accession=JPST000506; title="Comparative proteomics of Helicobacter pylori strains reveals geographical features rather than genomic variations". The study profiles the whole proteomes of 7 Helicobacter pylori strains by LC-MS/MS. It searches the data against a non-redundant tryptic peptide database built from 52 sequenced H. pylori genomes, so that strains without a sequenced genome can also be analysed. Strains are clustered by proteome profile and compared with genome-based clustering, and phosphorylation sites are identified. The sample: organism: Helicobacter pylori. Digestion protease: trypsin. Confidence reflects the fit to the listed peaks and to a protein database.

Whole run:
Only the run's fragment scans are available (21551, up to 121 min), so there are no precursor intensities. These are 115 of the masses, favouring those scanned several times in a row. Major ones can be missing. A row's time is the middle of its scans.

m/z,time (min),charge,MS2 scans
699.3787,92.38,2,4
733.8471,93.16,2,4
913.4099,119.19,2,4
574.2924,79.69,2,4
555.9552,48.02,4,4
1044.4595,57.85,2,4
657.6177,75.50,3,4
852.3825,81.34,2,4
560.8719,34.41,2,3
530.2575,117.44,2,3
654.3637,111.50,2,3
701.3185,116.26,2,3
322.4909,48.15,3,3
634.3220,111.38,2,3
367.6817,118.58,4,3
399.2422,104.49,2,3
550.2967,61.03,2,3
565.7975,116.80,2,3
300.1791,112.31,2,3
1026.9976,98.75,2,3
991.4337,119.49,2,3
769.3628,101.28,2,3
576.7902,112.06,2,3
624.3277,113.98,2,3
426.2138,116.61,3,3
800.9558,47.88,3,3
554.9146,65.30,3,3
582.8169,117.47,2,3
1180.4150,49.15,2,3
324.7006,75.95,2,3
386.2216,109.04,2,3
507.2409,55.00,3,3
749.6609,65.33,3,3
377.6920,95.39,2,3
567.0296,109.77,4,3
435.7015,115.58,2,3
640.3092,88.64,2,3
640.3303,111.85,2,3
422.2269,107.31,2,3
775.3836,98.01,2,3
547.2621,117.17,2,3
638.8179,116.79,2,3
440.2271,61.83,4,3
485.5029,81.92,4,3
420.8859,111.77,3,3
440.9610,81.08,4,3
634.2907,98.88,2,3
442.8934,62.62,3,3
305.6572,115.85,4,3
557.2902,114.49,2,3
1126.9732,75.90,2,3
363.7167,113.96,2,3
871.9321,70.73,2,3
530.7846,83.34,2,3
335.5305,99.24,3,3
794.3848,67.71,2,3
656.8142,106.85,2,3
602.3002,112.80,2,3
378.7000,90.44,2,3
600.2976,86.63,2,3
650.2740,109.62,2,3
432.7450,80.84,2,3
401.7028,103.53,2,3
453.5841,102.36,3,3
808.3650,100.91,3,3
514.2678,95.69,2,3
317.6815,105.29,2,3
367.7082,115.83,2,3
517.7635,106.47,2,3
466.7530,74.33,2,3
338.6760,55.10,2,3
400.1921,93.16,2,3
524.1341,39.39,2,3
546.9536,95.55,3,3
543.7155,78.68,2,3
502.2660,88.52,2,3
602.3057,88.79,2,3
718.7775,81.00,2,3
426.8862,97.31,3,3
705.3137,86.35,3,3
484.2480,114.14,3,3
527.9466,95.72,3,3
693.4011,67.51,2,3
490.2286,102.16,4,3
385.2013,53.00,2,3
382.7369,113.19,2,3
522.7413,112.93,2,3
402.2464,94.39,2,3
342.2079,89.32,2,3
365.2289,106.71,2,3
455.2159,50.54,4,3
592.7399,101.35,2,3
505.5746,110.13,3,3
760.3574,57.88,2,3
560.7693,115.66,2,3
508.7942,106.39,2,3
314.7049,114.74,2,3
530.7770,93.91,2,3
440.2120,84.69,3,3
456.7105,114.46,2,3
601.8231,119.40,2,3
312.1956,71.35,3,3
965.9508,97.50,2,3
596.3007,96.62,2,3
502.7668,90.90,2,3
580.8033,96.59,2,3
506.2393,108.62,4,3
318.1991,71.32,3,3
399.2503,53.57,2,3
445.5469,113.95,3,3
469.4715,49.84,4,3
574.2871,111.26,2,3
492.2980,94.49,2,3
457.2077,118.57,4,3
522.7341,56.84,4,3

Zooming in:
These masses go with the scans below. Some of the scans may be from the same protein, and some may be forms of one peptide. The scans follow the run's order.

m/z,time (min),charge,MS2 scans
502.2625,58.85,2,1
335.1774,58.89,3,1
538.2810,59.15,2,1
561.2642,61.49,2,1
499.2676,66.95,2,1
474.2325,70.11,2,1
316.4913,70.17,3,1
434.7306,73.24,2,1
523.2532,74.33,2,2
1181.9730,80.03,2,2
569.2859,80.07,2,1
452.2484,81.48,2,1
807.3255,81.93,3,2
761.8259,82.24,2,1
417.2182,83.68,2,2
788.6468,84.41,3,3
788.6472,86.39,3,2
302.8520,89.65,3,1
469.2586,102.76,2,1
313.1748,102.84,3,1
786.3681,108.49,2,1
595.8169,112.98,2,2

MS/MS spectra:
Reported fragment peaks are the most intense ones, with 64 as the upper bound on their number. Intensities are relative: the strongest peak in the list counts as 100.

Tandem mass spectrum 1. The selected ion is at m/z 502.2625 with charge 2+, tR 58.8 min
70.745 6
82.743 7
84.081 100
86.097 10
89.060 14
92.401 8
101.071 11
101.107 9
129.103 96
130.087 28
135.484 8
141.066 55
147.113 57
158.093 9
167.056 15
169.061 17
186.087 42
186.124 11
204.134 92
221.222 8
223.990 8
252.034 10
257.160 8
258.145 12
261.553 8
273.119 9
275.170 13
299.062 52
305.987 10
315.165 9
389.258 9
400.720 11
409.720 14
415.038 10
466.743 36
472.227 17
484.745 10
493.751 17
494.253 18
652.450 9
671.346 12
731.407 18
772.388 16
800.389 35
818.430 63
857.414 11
Proposed sequence: ANSLREEGK (confidence 99%)
Assignments: 84.08: imm(K-NH3) | 86.10: imm(L/I) | 101.11: imm(K) | 129.10: y1-H2O+ | 130.09: y1-NH3+ | 147.11: y1+ | 158.09: a2+ | 169.06: b2-NH3+ | 186.09: b2+ | 186.12: y2-H2O+ | 204.13: y2+ | 273.12: b3+ | 315.17: y3-H2O+ | 400.72: y7-H2O++ | 409.72: y7++ | 466.74: y8++ | 493.75: p-NH3++ | 494.25: p-NH3++ isotope | 671.35: b6+ | 731.41: y6+ | 800.39: b7+ | 818.43: y7+ | 857.41: b8+

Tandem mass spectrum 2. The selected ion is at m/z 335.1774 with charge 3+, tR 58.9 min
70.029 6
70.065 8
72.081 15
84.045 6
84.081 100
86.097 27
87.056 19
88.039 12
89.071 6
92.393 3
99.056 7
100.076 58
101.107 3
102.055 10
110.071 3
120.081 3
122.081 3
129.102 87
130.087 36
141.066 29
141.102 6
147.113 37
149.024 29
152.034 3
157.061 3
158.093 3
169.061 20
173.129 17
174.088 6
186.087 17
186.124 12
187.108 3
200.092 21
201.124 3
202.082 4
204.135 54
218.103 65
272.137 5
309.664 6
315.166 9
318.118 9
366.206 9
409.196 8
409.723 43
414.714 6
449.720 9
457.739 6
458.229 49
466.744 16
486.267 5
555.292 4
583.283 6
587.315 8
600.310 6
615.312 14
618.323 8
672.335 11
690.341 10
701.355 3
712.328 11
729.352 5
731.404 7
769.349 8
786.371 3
Same neutral mass as scan 1, in a different charge state and at about the same time. Shared peaks include that scan's b2+, y1+, y2+, y6+, y7++ and y8++.
Proposed sequence: ANSLREEGK (confidence 99%)
Assignments: 84.05: imm(E-H2O) | 84.08: imm(K-NH3) | 86.10: imm(L/I) | 87.06: imm(N) | 101.11: imm(K) | 102.06: imm(E) | 129.10: y1-H2O+ | 130.09: y1-NH3+ | 147.11: y1+ | 158.09: a2+ | 169.06: b2-NH3+ | 186.09: b2+ | 186.12: y2-H2O+ | 187.11: y2-NH3+ | 204.14: y2+ | 309.66: y5++ | 315.17: y3-H2O+ | 366.21: y6++ | 409.72: y7++ | 457.74: y8-H2O++ | 458.23: y8-NH3++ | 466.74: y8++ | 486.27: int(SLRE) | 600.31: y5-H2O+ | 618.32: y5+ | 731.40: y6+

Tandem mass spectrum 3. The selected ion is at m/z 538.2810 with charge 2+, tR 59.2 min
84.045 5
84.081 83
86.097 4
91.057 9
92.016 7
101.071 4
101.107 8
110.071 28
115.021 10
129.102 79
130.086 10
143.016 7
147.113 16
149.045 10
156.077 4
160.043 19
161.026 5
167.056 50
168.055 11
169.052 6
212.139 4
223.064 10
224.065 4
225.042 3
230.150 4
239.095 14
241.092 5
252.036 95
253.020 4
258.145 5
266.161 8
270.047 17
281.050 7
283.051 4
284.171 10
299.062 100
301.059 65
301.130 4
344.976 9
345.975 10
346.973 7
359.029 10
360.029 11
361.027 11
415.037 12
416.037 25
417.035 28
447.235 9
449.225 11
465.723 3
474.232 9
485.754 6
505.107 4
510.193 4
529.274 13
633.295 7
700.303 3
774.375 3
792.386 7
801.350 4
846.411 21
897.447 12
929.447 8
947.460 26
Proposed sequence: KTGGVGEYHK (confidence 99%)
Assignments: 84.05: imm(E-H2O) | 84.08: imm(K-NH3) | 101.11: a1+ | 110.07: imm(H) | 129.10: y1-H2O+ | 130.09: y1-NH3+ | 147.11: y1+ | 212.14: b2-H2O+ | 230.15: b2+ | 266.16: y2-H2O+ | 284.17: y2+ | 447.24: y3+ | 465.72: y9-NH3++ | 474.23: y9++ | 529.27: p-H2O++ | 633.30: y5+ | 774.38: b8-H2O+ | 792.39: b8+ | 846.41: y8+ | 929.45: b9+ | 947.46: y9+

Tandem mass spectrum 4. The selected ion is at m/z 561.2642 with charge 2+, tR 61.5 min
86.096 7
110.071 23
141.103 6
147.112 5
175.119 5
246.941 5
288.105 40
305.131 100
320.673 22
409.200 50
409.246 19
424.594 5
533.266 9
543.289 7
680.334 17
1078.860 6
Proposed sequence: none found

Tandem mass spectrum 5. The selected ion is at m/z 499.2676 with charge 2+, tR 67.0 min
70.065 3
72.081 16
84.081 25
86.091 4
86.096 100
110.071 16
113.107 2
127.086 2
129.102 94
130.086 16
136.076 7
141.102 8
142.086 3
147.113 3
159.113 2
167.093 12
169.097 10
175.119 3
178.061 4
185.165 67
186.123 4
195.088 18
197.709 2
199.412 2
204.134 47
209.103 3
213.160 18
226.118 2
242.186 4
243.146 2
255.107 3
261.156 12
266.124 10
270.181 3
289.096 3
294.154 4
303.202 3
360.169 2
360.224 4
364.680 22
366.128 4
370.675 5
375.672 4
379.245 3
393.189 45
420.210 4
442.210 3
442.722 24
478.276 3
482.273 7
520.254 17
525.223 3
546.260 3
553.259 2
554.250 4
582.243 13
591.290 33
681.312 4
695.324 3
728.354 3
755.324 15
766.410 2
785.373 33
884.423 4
Proposed sequence: unassigned

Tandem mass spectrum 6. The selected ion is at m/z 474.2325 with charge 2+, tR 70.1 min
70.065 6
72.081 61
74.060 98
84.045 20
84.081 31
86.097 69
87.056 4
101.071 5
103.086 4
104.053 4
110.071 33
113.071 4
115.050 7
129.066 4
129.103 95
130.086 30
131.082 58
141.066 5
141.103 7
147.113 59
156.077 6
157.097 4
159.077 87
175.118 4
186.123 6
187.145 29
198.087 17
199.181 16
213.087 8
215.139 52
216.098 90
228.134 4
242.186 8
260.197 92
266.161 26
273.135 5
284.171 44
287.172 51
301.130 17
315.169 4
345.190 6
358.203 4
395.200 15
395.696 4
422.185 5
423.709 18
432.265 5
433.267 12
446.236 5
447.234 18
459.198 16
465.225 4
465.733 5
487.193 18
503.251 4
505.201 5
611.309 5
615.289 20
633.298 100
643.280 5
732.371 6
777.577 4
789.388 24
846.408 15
Relative to scan 3, this peptide measures about 128.10 Da lighter. Shared peaks include that scan's y1+, y2+, y3+, y5+ and y8+.
Proposed sequence: TGGVGEYHK (confidence 99%)
Assignments: 72.08: imm(V) | 74.06: a1+ | 84.05: imm(E-H2O) | 84.08: imm(K-NH3) | 87.06: int(GG-CO) | 110.07: imm(H) | 115.05: int(GG) | 129.10: y1-H2O+ | 130.09: y1-NH3+ | 131.08: a2+ | 141.07: b2-H2O+ | 147.11: y1+ | 157.10: int(GV) | 159.08: b2+ | 198.09: b3-H2O+ | 216.10: b3+ | 266.16: y2-H2O+ | 273.14: int(YH-CO) | 284.17: y2+ | 287.17: a4+ | 301.13: int(YH) | 315.17: b4+ | 395.20: y7++ | 423.71: y8++ | 447.23: y3+ | 465.23: p-H2O++ | 487.19: int(GEYH) | 615.29: y5-H2O+ | 633.30: y5+ | 732.37: y6+ | 789.39: y7+ | 846.41: y8+

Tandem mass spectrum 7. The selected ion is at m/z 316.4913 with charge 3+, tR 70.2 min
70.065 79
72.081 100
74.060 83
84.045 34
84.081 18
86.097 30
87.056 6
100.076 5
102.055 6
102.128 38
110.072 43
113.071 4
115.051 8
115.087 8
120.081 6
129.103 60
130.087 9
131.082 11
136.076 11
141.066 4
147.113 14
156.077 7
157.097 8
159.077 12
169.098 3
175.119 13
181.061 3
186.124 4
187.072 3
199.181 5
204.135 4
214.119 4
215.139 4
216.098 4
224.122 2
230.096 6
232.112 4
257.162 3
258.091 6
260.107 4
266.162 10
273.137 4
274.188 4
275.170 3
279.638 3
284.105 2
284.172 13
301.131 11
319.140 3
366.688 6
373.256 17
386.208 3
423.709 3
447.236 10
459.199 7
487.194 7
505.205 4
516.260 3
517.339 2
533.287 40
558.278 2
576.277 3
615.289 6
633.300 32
The same neutral mass as scan 6, at another charge and at about the same time. Recurring here: that scan's b2+, b3+, y1+, y2+, y3+, y5+ and y8++.
Proposed sequence: TGGVGEYHK (confidence 99%)
Assignments: 72.08: imm(V) | 74.06: y1++ | 84.05: imm(E-H2O) | 84.08: imm(K-NH3) | 87.06: int(GG-CO) | 102.06: imm(E) | 110.07: imm(H) | 115.05: int(GG) | 129.10: y1-H2O+ | 130.09: y1-NH3+ | 131.08: a2+ | 136.08: imm(Y) | 141.07: b2-H2O+ | 147.11: y1+ | 157.10: int(GV) | 159.08: b2+ | 187.07: int(GE) | 214.12: int(GGV) | 216.10: b3+ | 224.12: y3++ | 266.16: y2-H2O+ | 273.14: int(YH-CO) | 279.64: y4-H2O++ | 284.17: y2+ | 301.13: int(YH) | 366.69: y6++ | 423.71: y8++ | 447.24: y3+ | 487.19: int(GEYH) | 576.28: y4+ | 615.29: y5-H2O+ | 633.30: y5+

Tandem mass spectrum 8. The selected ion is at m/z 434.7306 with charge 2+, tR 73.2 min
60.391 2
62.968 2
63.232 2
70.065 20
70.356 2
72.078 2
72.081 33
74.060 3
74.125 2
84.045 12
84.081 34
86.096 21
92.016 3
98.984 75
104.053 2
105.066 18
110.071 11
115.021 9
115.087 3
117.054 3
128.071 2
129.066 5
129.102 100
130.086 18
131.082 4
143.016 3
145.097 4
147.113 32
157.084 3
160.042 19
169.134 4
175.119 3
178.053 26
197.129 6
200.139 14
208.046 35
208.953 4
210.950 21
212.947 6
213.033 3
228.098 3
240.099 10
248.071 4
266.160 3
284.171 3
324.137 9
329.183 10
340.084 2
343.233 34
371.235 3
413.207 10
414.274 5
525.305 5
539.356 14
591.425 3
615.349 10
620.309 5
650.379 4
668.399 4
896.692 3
Proposed sequence: unknown
Several fragments fit a peptide of similar m/z: AKEPVPVK/2 at m/z 434.27, with 147.11: y1+ | 200.14: b2+ | 329.18: b3+ | 343.23: y3+ | 525.31: b5+ | 539.36: y5+ | 668.40: y6+

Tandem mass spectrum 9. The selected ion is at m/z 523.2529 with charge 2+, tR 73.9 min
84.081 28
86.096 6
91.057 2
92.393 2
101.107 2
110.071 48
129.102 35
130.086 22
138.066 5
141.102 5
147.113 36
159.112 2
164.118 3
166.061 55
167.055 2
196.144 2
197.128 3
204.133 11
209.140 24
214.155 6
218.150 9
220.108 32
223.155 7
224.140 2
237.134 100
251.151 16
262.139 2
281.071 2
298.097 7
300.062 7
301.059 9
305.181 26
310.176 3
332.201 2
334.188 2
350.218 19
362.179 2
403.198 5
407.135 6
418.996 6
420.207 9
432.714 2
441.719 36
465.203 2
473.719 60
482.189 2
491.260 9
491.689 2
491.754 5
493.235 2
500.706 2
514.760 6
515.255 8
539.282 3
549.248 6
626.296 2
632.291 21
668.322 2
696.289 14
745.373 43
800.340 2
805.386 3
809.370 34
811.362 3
Proposed sequence: VHLM(+15.99)EDSAK (confidence 99%)
Assignments: 84.08: imm(K-NH3) | 86.10: imm(L/I) | 101.11: imm(K) | 110.07: imm(H) | 129.10: y1-H2O+ | 130.09: y1-NH3+ | 147.11: y1+ | 209.14: a2+ | 218.15: y2+ | 223.16: int(HL-CO) | 237.13: b2+ | 251.15: int(HL) | 305.18: y3+ | 350.22: b3+ | 420.21: y4+ | 441.72: y8-CH4SO++ | 465.20: y8-NH3++ | 473.72: y8++ | 549.25: y5+ | 626.30: b5+ | 632.29: y6-CH4SO+ | 696.29: y6+ | 745.37: y7-CH4SO+ | 809.37: y7+

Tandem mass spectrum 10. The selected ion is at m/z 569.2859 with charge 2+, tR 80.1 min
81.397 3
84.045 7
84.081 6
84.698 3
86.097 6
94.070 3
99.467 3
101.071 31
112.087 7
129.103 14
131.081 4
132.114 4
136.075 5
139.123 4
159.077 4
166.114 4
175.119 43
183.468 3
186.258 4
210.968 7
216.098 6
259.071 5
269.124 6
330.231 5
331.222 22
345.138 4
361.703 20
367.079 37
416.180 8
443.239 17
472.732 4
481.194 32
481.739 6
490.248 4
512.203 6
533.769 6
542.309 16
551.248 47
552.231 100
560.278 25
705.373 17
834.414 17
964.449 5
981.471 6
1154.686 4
Proposed sequence: unassigned

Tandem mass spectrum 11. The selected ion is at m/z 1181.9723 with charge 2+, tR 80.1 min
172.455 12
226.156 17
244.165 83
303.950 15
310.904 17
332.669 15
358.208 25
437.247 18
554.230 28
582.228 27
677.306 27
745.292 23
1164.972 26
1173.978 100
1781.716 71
Proposed sequence: TDNNHYENNENNENSSENPK (confidence 60%)
Assignments: 226.16: y2-H2O+ | 244.17: y2+ | 358.21: y3+ | 554.23: a5+ | 582.23: b5+ | 745.29: b6+ | 1781.72: y15+

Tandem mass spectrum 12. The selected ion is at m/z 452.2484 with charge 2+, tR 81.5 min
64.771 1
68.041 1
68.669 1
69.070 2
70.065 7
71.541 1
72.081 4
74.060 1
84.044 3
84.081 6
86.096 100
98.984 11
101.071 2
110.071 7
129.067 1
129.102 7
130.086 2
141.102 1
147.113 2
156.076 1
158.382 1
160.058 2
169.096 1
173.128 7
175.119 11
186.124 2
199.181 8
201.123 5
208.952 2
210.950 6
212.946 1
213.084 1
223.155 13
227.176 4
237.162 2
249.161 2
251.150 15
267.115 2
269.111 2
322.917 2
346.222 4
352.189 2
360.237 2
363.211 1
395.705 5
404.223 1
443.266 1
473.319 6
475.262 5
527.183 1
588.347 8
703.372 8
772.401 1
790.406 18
Proposed sequence: ISDDIK(+57.02)R (confidence 90%)
Assignments: 86.10: imm(L/I) | 173.13: a2+ | 175.12: y1+ | 201.12: b2+ | 352.19: y5++ | 360.24: y2+ | 395.71: y6++ | 473.32: y3+ | 588.35: y4+ | 703.37: y5+ | 772.40: y6-H2O+ | 790.41: y6+

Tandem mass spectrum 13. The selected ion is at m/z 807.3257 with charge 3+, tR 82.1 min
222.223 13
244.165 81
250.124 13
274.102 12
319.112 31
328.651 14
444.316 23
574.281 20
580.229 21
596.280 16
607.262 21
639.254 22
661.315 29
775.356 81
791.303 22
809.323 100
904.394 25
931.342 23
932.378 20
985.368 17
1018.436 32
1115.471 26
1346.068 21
Proposed sequence: (+57.02)-TDNNHYENNENNENSSENPK (confidence 60%); TD(+57.02)NNHYENNENNENSSENPK (confidence 10%)
Assignments (best match): 244.17: y2+ | 274.10: b2+ | 574.28: y5+ | 580.23: b9++ | 639.25: b5+ | 661.32: y6+ | 775.36: y7+ | 904.39: y8+ | 931.34: b7+ | 1018.44: y9+ | 1115.47: y10-NH3+

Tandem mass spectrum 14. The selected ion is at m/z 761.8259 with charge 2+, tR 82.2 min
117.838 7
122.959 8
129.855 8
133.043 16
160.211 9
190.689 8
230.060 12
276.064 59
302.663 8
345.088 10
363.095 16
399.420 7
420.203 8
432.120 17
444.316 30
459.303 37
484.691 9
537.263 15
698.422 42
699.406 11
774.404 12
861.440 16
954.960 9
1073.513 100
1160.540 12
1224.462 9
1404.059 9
Proposed sequence: unidentified

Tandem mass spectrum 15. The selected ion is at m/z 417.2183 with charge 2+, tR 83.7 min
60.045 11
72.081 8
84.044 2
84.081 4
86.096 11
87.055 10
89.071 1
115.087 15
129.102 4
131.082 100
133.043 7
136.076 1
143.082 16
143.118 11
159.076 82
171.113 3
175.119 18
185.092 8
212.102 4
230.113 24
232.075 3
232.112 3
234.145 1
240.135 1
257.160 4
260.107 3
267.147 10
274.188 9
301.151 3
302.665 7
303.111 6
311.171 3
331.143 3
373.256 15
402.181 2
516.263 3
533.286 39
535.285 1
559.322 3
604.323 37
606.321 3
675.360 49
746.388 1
Proposed sequence: SAAAC(+57.02)VVR (confidence 99%)
Assignments: 60.05: a1+ | 72.08: imm(V) | 115.09: int(AA-CO) | 131.08: a2+ | 133.04: imm(C(cam)) | 143.08: int(AA) | 159.08: b2+ | 175.12: y1+ | 212.10: b3-H2O+ | 230.11: b3+ | 232.08: int(AC(+57.02)) | 232.11: int(C(+57.02)V-CO) | 257.16: y2-NH3+ | 260.11: int(C(+57.02)V) | 267.15: y4++ | 274.19: y2+ | 301.15: b4+ | 302.67: y5++ | 303.11: int(AAC(+57.02)) | 331.14: int(AC(+57.02)V) | 373.26: y3+ | 402.18: int(AAC(+57.02)V) | 516.26: y4-NH3+ | 533.29: y4+ | 604.32: y5+ | 675.36: y6+

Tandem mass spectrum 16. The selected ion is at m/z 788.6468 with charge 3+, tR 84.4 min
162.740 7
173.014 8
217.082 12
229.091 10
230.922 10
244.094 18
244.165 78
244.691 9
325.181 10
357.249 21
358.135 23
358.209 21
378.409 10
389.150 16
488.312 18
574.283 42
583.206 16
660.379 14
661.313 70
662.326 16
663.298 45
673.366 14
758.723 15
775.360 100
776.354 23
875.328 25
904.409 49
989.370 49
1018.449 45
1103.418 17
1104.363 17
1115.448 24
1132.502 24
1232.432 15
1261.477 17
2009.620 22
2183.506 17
Proposed sequence: TDN(+0.98)NHYENNENNENSSENPK (confidence 50%); TDNN(+0.98)HYENNENNENSSENPK (confidence 45%)
Assignments (best match): 217.08: b2+ | 244.09: int(EN) | 244.17: y2+ | 358.14: int(ENN) | 358.21: y3+ | 574.28: y5+ | 583.21: b5+ | 661.31: y6+ | 775.36: y7+ | 875.33: b7+ | 904.41: y8+ | 989.37: b8+ | 1018.45: y9+ | 1103.42: b9+ | 1115.45: y10-NH3+ | 1132.50: y10+ | 1232.43: b10+

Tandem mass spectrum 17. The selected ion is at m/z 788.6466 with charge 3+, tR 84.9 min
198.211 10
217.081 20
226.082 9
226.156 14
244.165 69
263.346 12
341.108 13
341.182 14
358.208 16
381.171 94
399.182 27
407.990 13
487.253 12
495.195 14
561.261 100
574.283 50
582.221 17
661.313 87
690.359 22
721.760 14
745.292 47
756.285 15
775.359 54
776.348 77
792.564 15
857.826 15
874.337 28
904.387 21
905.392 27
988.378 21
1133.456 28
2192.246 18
Proposed sequence: TDNNHYENNEN(+0.98)NENSSENPK (confidence 40%); TDNNHYENNENN(+0.98)ENSSENPK (confidence 30%); TDNNHYENNENNEN(+0.98)SSENPK (confidence 20%); TDNNHYENN(+0.98)ENNENSSENPK (confidence 5%)
Assignments (best match): 217.08: b2+ | 226.16: y2-H2O+ | 244.17: y2+ | 341.18: y3-NH3+ | 358.21: y3+ | 487.25: y4+ | 574.28: y5+ | 582.22: b5+ | 661.31: y6+ | 721.76: b12-H2O++ | 745.29: b6+ | 775.36: y7+ | 874.34: b7+ | 904.39: y8+ | 988.38: b8+ | 1133.46: y10+

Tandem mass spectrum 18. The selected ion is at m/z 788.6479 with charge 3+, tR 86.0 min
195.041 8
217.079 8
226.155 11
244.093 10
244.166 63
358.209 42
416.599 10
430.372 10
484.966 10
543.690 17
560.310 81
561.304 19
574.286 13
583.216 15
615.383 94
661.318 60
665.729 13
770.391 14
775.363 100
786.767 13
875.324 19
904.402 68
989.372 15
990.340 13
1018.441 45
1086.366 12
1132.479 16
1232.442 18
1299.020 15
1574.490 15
Proposed sequence: TDN(+0.98)NHYENNENNENSSENPK (confidence 50%); TDNN(+0.98)HYENNENNENSSENPK (confidence 45%)
Assignments (best match): 217.08: b2+ | 226.16: y2-H2O+ | 244.09: int(EN) | 244.17: y2+ | 358.21: y3+ | 543.69: b9-NH3++ | 574.29: y5+ | 583.22: b5+ | 661.32: y6+ | 775.36: y7+ | 786.77: b13-NH3++ | 875.32: b7+ | 904.40: y8+ | 989.37: b8+ | 1018.44: y9+ | 1086.37: b9-NH3+ | 1132.48: y10+ | 1232.44: b10+

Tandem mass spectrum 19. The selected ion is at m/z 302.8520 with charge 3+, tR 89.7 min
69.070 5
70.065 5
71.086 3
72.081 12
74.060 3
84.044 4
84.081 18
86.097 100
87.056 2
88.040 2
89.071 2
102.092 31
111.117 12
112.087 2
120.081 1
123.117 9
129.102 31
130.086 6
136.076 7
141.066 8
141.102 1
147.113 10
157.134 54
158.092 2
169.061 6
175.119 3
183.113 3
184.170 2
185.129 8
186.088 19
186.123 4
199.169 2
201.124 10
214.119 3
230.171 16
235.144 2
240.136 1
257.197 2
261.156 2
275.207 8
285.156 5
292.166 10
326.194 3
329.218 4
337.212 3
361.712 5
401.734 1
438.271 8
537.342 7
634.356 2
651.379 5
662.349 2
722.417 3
Proposed sequence: AIANVYKK (confidence 99%)
Assignments: 72.08: imm(V) | 74.06: y1++ | 84.08: imm(K-NH3) | 86.10: imm(L/I) | 87.06: imm(N) | 129.10: y1-H2O+ | 130.09: y1-NH3+ | 136.08: imm(Y) | 147.11: y1+ | 157.13: a2+ | 158.09: int(AN-CO) | 185.13: b2+ | 186.09: int(AN) | 186.12: int(NV-CO) | 214.12: int(NV) | 257.20: y2-H2O+ | 275.21: y2+ | 285.16: int(ANV) | 292.17: int(YK) | 326.19: y5++ | 361.71: y6++ | 438.27: y3+ | 537.34: y4+ | 634.36: y5-NH3+ | 651.38: y5+ | 722.42: y6+

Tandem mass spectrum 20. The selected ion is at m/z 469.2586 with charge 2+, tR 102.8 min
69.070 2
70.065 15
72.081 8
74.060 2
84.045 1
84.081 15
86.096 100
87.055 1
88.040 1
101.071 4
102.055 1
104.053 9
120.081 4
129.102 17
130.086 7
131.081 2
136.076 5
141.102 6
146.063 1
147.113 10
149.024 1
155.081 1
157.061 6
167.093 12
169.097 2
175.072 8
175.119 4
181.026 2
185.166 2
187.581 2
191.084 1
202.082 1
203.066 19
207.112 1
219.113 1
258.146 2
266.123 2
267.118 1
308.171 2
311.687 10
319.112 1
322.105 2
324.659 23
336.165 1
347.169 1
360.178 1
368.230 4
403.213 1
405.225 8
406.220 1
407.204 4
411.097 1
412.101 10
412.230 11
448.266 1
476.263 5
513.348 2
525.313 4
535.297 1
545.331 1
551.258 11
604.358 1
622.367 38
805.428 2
Proposed sequence: SDIPLH(+57.02)AK (confidence 70%)
Assignments: 70.07: imm(P) | 84.08: imm(K-NH3) | 86.10: imm(L/I) | 88.04: imm(D) | 129.10: y1-H2O+ | 130.09: y1-NH3+ | 147.11: y1+ | 175.07: a2+ | 203.07: b2+ | 266.12: int(H(+57.02)A) | 308.17: int(LH(+57.02)) | 311.69: y5++ | 368.23: y6++ | 405.23: int(PLH(+57.02)) | 412.23: y3+ | 476.26: int(PLH(+57.02)A) | 525.31: y4+ | 622.37: y5+

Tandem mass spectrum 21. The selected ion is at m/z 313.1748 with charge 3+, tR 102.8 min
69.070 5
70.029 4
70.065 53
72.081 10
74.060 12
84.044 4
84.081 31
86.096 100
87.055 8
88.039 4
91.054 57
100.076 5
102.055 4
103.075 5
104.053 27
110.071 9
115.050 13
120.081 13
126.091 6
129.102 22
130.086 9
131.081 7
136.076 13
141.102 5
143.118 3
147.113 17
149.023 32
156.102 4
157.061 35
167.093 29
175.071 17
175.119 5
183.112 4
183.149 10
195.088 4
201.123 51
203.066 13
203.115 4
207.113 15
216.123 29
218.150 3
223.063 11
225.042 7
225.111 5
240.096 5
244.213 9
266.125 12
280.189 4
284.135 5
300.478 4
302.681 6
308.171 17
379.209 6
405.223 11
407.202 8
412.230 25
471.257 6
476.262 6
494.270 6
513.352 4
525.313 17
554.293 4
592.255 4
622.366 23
Proposed sequence: SDIPLH(+57.02)AK (confidence 90%)
Assignments: 70.07: imm(P) | 74.06: y1++ | 84.08: imm(K-NH3) | 86.10: imm(L/I) | 88.04: imm(D) | 110.07: imm(H) | 129.10: y1-H2O+ | 130.09: y1-NH3+ | 147.11: y1+ | 175.07: a2+ | 201.12: y2-NH3+ | 203.07: b2+ | 218.15: y2+ | 379.21: int(LH(+57.02)A) | 405.22: int(PLH(+57.02)) | 412.23: y3+ | 476.26: int(PLH(+57.02)A) | 525.31: y4+ | 622.37: y5+

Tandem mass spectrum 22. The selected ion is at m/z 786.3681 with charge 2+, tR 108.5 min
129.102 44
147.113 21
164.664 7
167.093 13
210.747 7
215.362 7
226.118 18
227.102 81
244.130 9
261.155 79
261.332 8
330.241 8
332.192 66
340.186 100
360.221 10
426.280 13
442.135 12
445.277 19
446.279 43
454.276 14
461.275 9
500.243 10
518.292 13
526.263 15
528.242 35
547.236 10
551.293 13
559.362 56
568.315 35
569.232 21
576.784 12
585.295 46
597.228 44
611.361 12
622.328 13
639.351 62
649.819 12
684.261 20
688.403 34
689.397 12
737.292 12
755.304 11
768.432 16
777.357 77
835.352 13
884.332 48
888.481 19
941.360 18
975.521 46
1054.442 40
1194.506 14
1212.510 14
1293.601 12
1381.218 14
Proposed sequence: NGEEHSTEGLGTVNK (confidence 99%)
Assignments: 129.10: y1-H2O+ | 147.11: y1+ | 244.13: y2-NH3+ | 261.16: y2+ | 360.22: y3+ | 461.28: y4+ | 518.29: y5+ | 547.24: b11-H2O++ | 688.40: y7+ | 737.29: b7-H2O+ | 755.30: b7+ | 777.36: p-H2O++ | 884.33: b8+ | 941.36: b9+ | 1054.44: b10+ | 1194.51: b12-H2O+ | 1212.51: b12+

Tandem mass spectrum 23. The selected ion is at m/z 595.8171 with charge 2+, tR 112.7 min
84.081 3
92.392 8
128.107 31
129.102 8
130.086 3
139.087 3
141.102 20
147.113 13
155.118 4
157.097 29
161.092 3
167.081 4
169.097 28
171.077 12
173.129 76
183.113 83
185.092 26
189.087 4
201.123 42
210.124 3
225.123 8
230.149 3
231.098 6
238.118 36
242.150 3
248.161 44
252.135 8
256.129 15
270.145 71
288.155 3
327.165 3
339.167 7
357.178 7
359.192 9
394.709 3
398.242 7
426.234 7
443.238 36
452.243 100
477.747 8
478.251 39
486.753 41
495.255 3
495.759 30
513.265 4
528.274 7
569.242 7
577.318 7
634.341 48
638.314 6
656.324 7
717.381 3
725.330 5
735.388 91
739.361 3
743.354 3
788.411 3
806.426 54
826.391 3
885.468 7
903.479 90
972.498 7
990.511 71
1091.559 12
Proposed sequence: VTSPATGVTETK (confidence 99%)
Assignments: 84.08: imm(K-NH3) | 129.10: y1-H2O+ | 130.09: y1-NH3+ | 141.10: int(PA-CO) | 147.11: y1+ | 157.10: int(GV) | 161.09: int(TS-CO) | 167.08: int(SP-H2O) | 169.10: int(PA) | 171.08: int(TS-H2O) | 173.13: a2+ | 183.11: b2-H2O+ | 185.09: int(SP) | 189.09: int(TS) | 201.12: b2+ | 230.15: y2-H2O+ | 231.10: int(TE) | 238.12: int(SPA-H2O) | 248.16: y2+ | 256.13: int(SPA) | 270.15: b3-H2O+ | 288.16: b3+ | 327.17: int(PATG) | 357.18: int(TSPA) | 359.19: y3-H2O+ | 394.71: y8-H2O++ | 426.23: int(PATGV) | 443.24: y9-H2O++ | 452.24: y9++ | 478.25: y4+ | 486.75: y10-H2O++ | 495.76: y10++ | 577.32: y5+ | 634.34: y6+ | 717.38: y7-H2O+ | 735.39: y7+ | 788.41: y8-H2O+ | 806.43: y8+ | 885.47: y9-H2O+ | 903.48: y9+ | 972.50: y10-H2O+ | 990.51: y10+ | 1091.56: y11+

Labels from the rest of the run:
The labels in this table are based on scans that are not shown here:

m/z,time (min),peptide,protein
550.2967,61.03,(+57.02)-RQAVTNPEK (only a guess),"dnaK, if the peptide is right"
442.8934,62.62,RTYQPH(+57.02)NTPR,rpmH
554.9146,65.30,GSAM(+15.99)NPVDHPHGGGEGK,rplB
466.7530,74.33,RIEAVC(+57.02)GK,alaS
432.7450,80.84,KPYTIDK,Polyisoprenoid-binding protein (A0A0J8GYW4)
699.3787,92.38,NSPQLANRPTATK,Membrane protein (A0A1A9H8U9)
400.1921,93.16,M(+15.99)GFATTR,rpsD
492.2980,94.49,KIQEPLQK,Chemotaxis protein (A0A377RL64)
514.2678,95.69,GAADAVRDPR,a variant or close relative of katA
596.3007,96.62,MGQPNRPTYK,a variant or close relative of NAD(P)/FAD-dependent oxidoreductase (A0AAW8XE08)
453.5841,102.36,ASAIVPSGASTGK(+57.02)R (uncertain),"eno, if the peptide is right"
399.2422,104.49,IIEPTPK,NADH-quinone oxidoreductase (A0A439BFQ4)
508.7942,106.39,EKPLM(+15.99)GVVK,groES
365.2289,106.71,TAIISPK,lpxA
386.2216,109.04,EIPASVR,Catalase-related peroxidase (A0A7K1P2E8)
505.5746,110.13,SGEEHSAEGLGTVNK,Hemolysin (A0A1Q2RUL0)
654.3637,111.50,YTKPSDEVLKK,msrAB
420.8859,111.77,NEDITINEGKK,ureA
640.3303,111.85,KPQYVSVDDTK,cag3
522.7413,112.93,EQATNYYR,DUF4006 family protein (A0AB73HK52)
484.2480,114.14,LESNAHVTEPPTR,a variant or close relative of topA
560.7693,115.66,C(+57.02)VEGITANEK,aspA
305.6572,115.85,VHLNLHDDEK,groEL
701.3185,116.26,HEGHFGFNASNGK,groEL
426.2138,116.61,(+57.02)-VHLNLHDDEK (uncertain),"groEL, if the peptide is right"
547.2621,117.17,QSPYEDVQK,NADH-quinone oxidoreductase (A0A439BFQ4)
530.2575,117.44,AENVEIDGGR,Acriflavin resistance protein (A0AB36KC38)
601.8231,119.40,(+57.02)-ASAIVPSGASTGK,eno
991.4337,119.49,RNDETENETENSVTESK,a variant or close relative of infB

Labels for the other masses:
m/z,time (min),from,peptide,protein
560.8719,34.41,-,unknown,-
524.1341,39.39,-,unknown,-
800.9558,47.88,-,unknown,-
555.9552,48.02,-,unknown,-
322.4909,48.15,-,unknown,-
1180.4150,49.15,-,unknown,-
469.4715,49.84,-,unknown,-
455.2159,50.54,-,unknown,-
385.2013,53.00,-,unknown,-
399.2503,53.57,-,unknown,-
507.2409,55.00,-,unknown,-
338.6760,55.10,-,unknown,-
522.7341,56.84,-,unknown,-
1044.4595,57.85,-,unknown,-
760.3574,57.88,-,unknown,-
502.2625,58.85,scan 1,ANSLREEGK,lysS
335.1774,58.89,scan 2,ANSLREEGK,lysS
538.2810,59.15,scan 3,KTGGVGEYHK,Hemolysin (A0A1Q2RUL0)
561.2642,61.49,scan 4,unknown,-
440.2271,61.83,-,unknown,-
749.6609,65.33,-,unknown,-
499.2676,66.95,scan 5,unknown,-
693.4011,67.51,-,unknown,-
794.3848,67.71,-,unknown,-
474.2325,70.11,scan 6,TGGVGEYHK,Hemolysin (A0A1Q2RUL0)
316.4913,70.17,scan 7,TGGVGEYHK,Hemolysin (A0A1Q2RUL0)
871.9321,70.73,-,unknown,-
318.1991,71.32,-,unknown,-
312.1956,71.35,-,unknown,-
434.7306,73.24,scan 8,unknown,-
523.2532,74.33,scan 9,VHLM(+15.99)EDSAK,Hemolysin (A0A1Q2RUL0)
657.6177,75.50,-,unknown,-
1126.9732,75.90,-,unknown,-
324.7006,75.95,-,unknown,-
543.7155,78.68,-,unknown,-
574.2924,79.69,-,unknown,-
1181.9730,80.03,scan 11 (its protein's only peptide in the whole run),TDNNHYENNENNENSSENPK (uncertain),"rnj, if the peptide is right (rests on one peptide)"
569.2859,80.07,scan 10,unknown,-
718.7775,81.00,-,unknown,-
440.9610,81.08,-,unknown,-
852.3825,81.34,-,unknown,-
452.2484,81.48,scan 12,ISDDIK(+57.02)R,Sodium:calcium antiporter (A0A1V3ANK7)
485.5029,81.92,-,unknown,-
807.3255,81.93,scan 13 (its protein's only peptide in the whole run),(+57.02)-TDNNHYENNENNENSSENPK (uncertain),"rnj, if the peptide is right (rests on one peptide)"
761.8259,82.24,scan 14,unknown,-
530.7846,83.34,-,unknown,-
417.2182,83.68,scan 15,SAAAC(+57.02)VVR,acnB
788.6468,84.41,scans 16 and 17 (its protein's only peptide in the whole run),TDN(+0.98)NHYENNENNENSSENPK (site uncertain),rnj (rests on one peptide)
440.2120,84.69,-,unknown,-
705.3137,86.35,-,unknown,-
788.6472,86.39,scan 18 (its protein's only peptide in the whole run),TDN(+0.98)NHYENNENNENSSENPK (site uncertain),rnj (rests on one peptide)
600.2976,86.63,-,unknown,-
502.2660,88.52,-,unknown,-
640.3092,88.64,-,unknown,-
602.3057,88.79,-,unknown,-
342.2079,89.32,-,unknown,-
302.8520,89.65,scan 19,AIANVYKK,bamD
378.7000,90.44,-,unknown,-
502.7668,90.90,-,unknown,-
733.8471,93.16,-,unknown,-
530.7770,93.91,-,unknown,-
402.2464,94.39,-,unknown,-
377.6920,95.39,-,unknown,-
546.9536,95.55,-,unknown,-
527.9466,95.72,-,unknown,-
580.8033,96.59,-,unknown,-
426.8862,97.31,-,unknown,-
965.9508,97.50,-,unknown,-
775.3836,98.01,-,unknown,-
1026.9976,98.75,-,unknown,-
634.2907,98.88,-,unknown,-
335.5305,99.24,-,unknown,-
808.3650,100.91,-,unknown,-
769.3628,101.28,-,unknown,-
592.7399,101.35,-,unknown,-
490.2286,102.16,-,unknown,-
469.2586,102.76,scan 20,SDIPLH(+57.02)AK (uncertain),"acnB, if the peptide is right"
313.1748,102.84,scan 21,SDIPLH(+57.02)AK,acnB
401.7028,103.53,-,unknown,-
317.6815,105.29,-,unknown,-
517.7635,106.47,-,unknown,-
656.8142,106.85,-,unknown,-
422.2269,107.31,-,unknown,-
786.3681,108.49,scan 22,NGEEHSTEGLGTVNK,a variant or close relative of Hemolysin (A0A1Q2RUL0)
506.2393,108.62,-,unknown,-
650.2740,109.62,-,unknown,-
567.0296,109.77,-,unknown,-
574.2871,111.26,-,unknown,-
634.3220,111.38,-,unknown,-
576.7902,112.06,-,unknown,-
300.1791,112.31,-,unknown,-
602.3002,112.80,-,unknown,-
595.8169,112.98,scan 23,VTSPATGVTETK,Sodium:calcium antiporter (A0A1V3ANK7)
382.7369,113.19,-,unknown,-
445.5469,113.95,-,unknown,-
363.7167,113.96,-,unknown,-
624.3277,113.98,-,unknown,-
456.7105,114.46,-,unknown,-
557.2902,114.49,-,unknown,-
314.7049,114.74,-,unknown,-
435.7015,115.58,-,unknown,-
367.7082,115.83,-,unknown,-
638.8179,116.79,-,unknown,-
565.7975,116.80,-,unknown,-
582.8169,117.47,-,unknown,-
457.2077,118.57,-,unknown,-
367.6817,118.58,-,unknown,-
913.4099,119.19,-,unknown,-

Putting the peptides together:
- Scans 3, 6, 7, 9 and 22: 4 peptides of Hemolysin (F7218_05725, A0A1Q2RUL0) or of its close relatives.
- Scans 12 and 23: 2 peptides of Sodium:calcium antiporter (C2R72_07280, A0A1V3ANK7). These scans cover residues 30-41 and 70-76 of its 115 residues.
- Scans 15 and 21: 2 peptides of Aconitate hydratase B (acnB, P56418). These scans cover residues 195-202 and 594-601 of its 852 residues. Scan 20 may belong here too.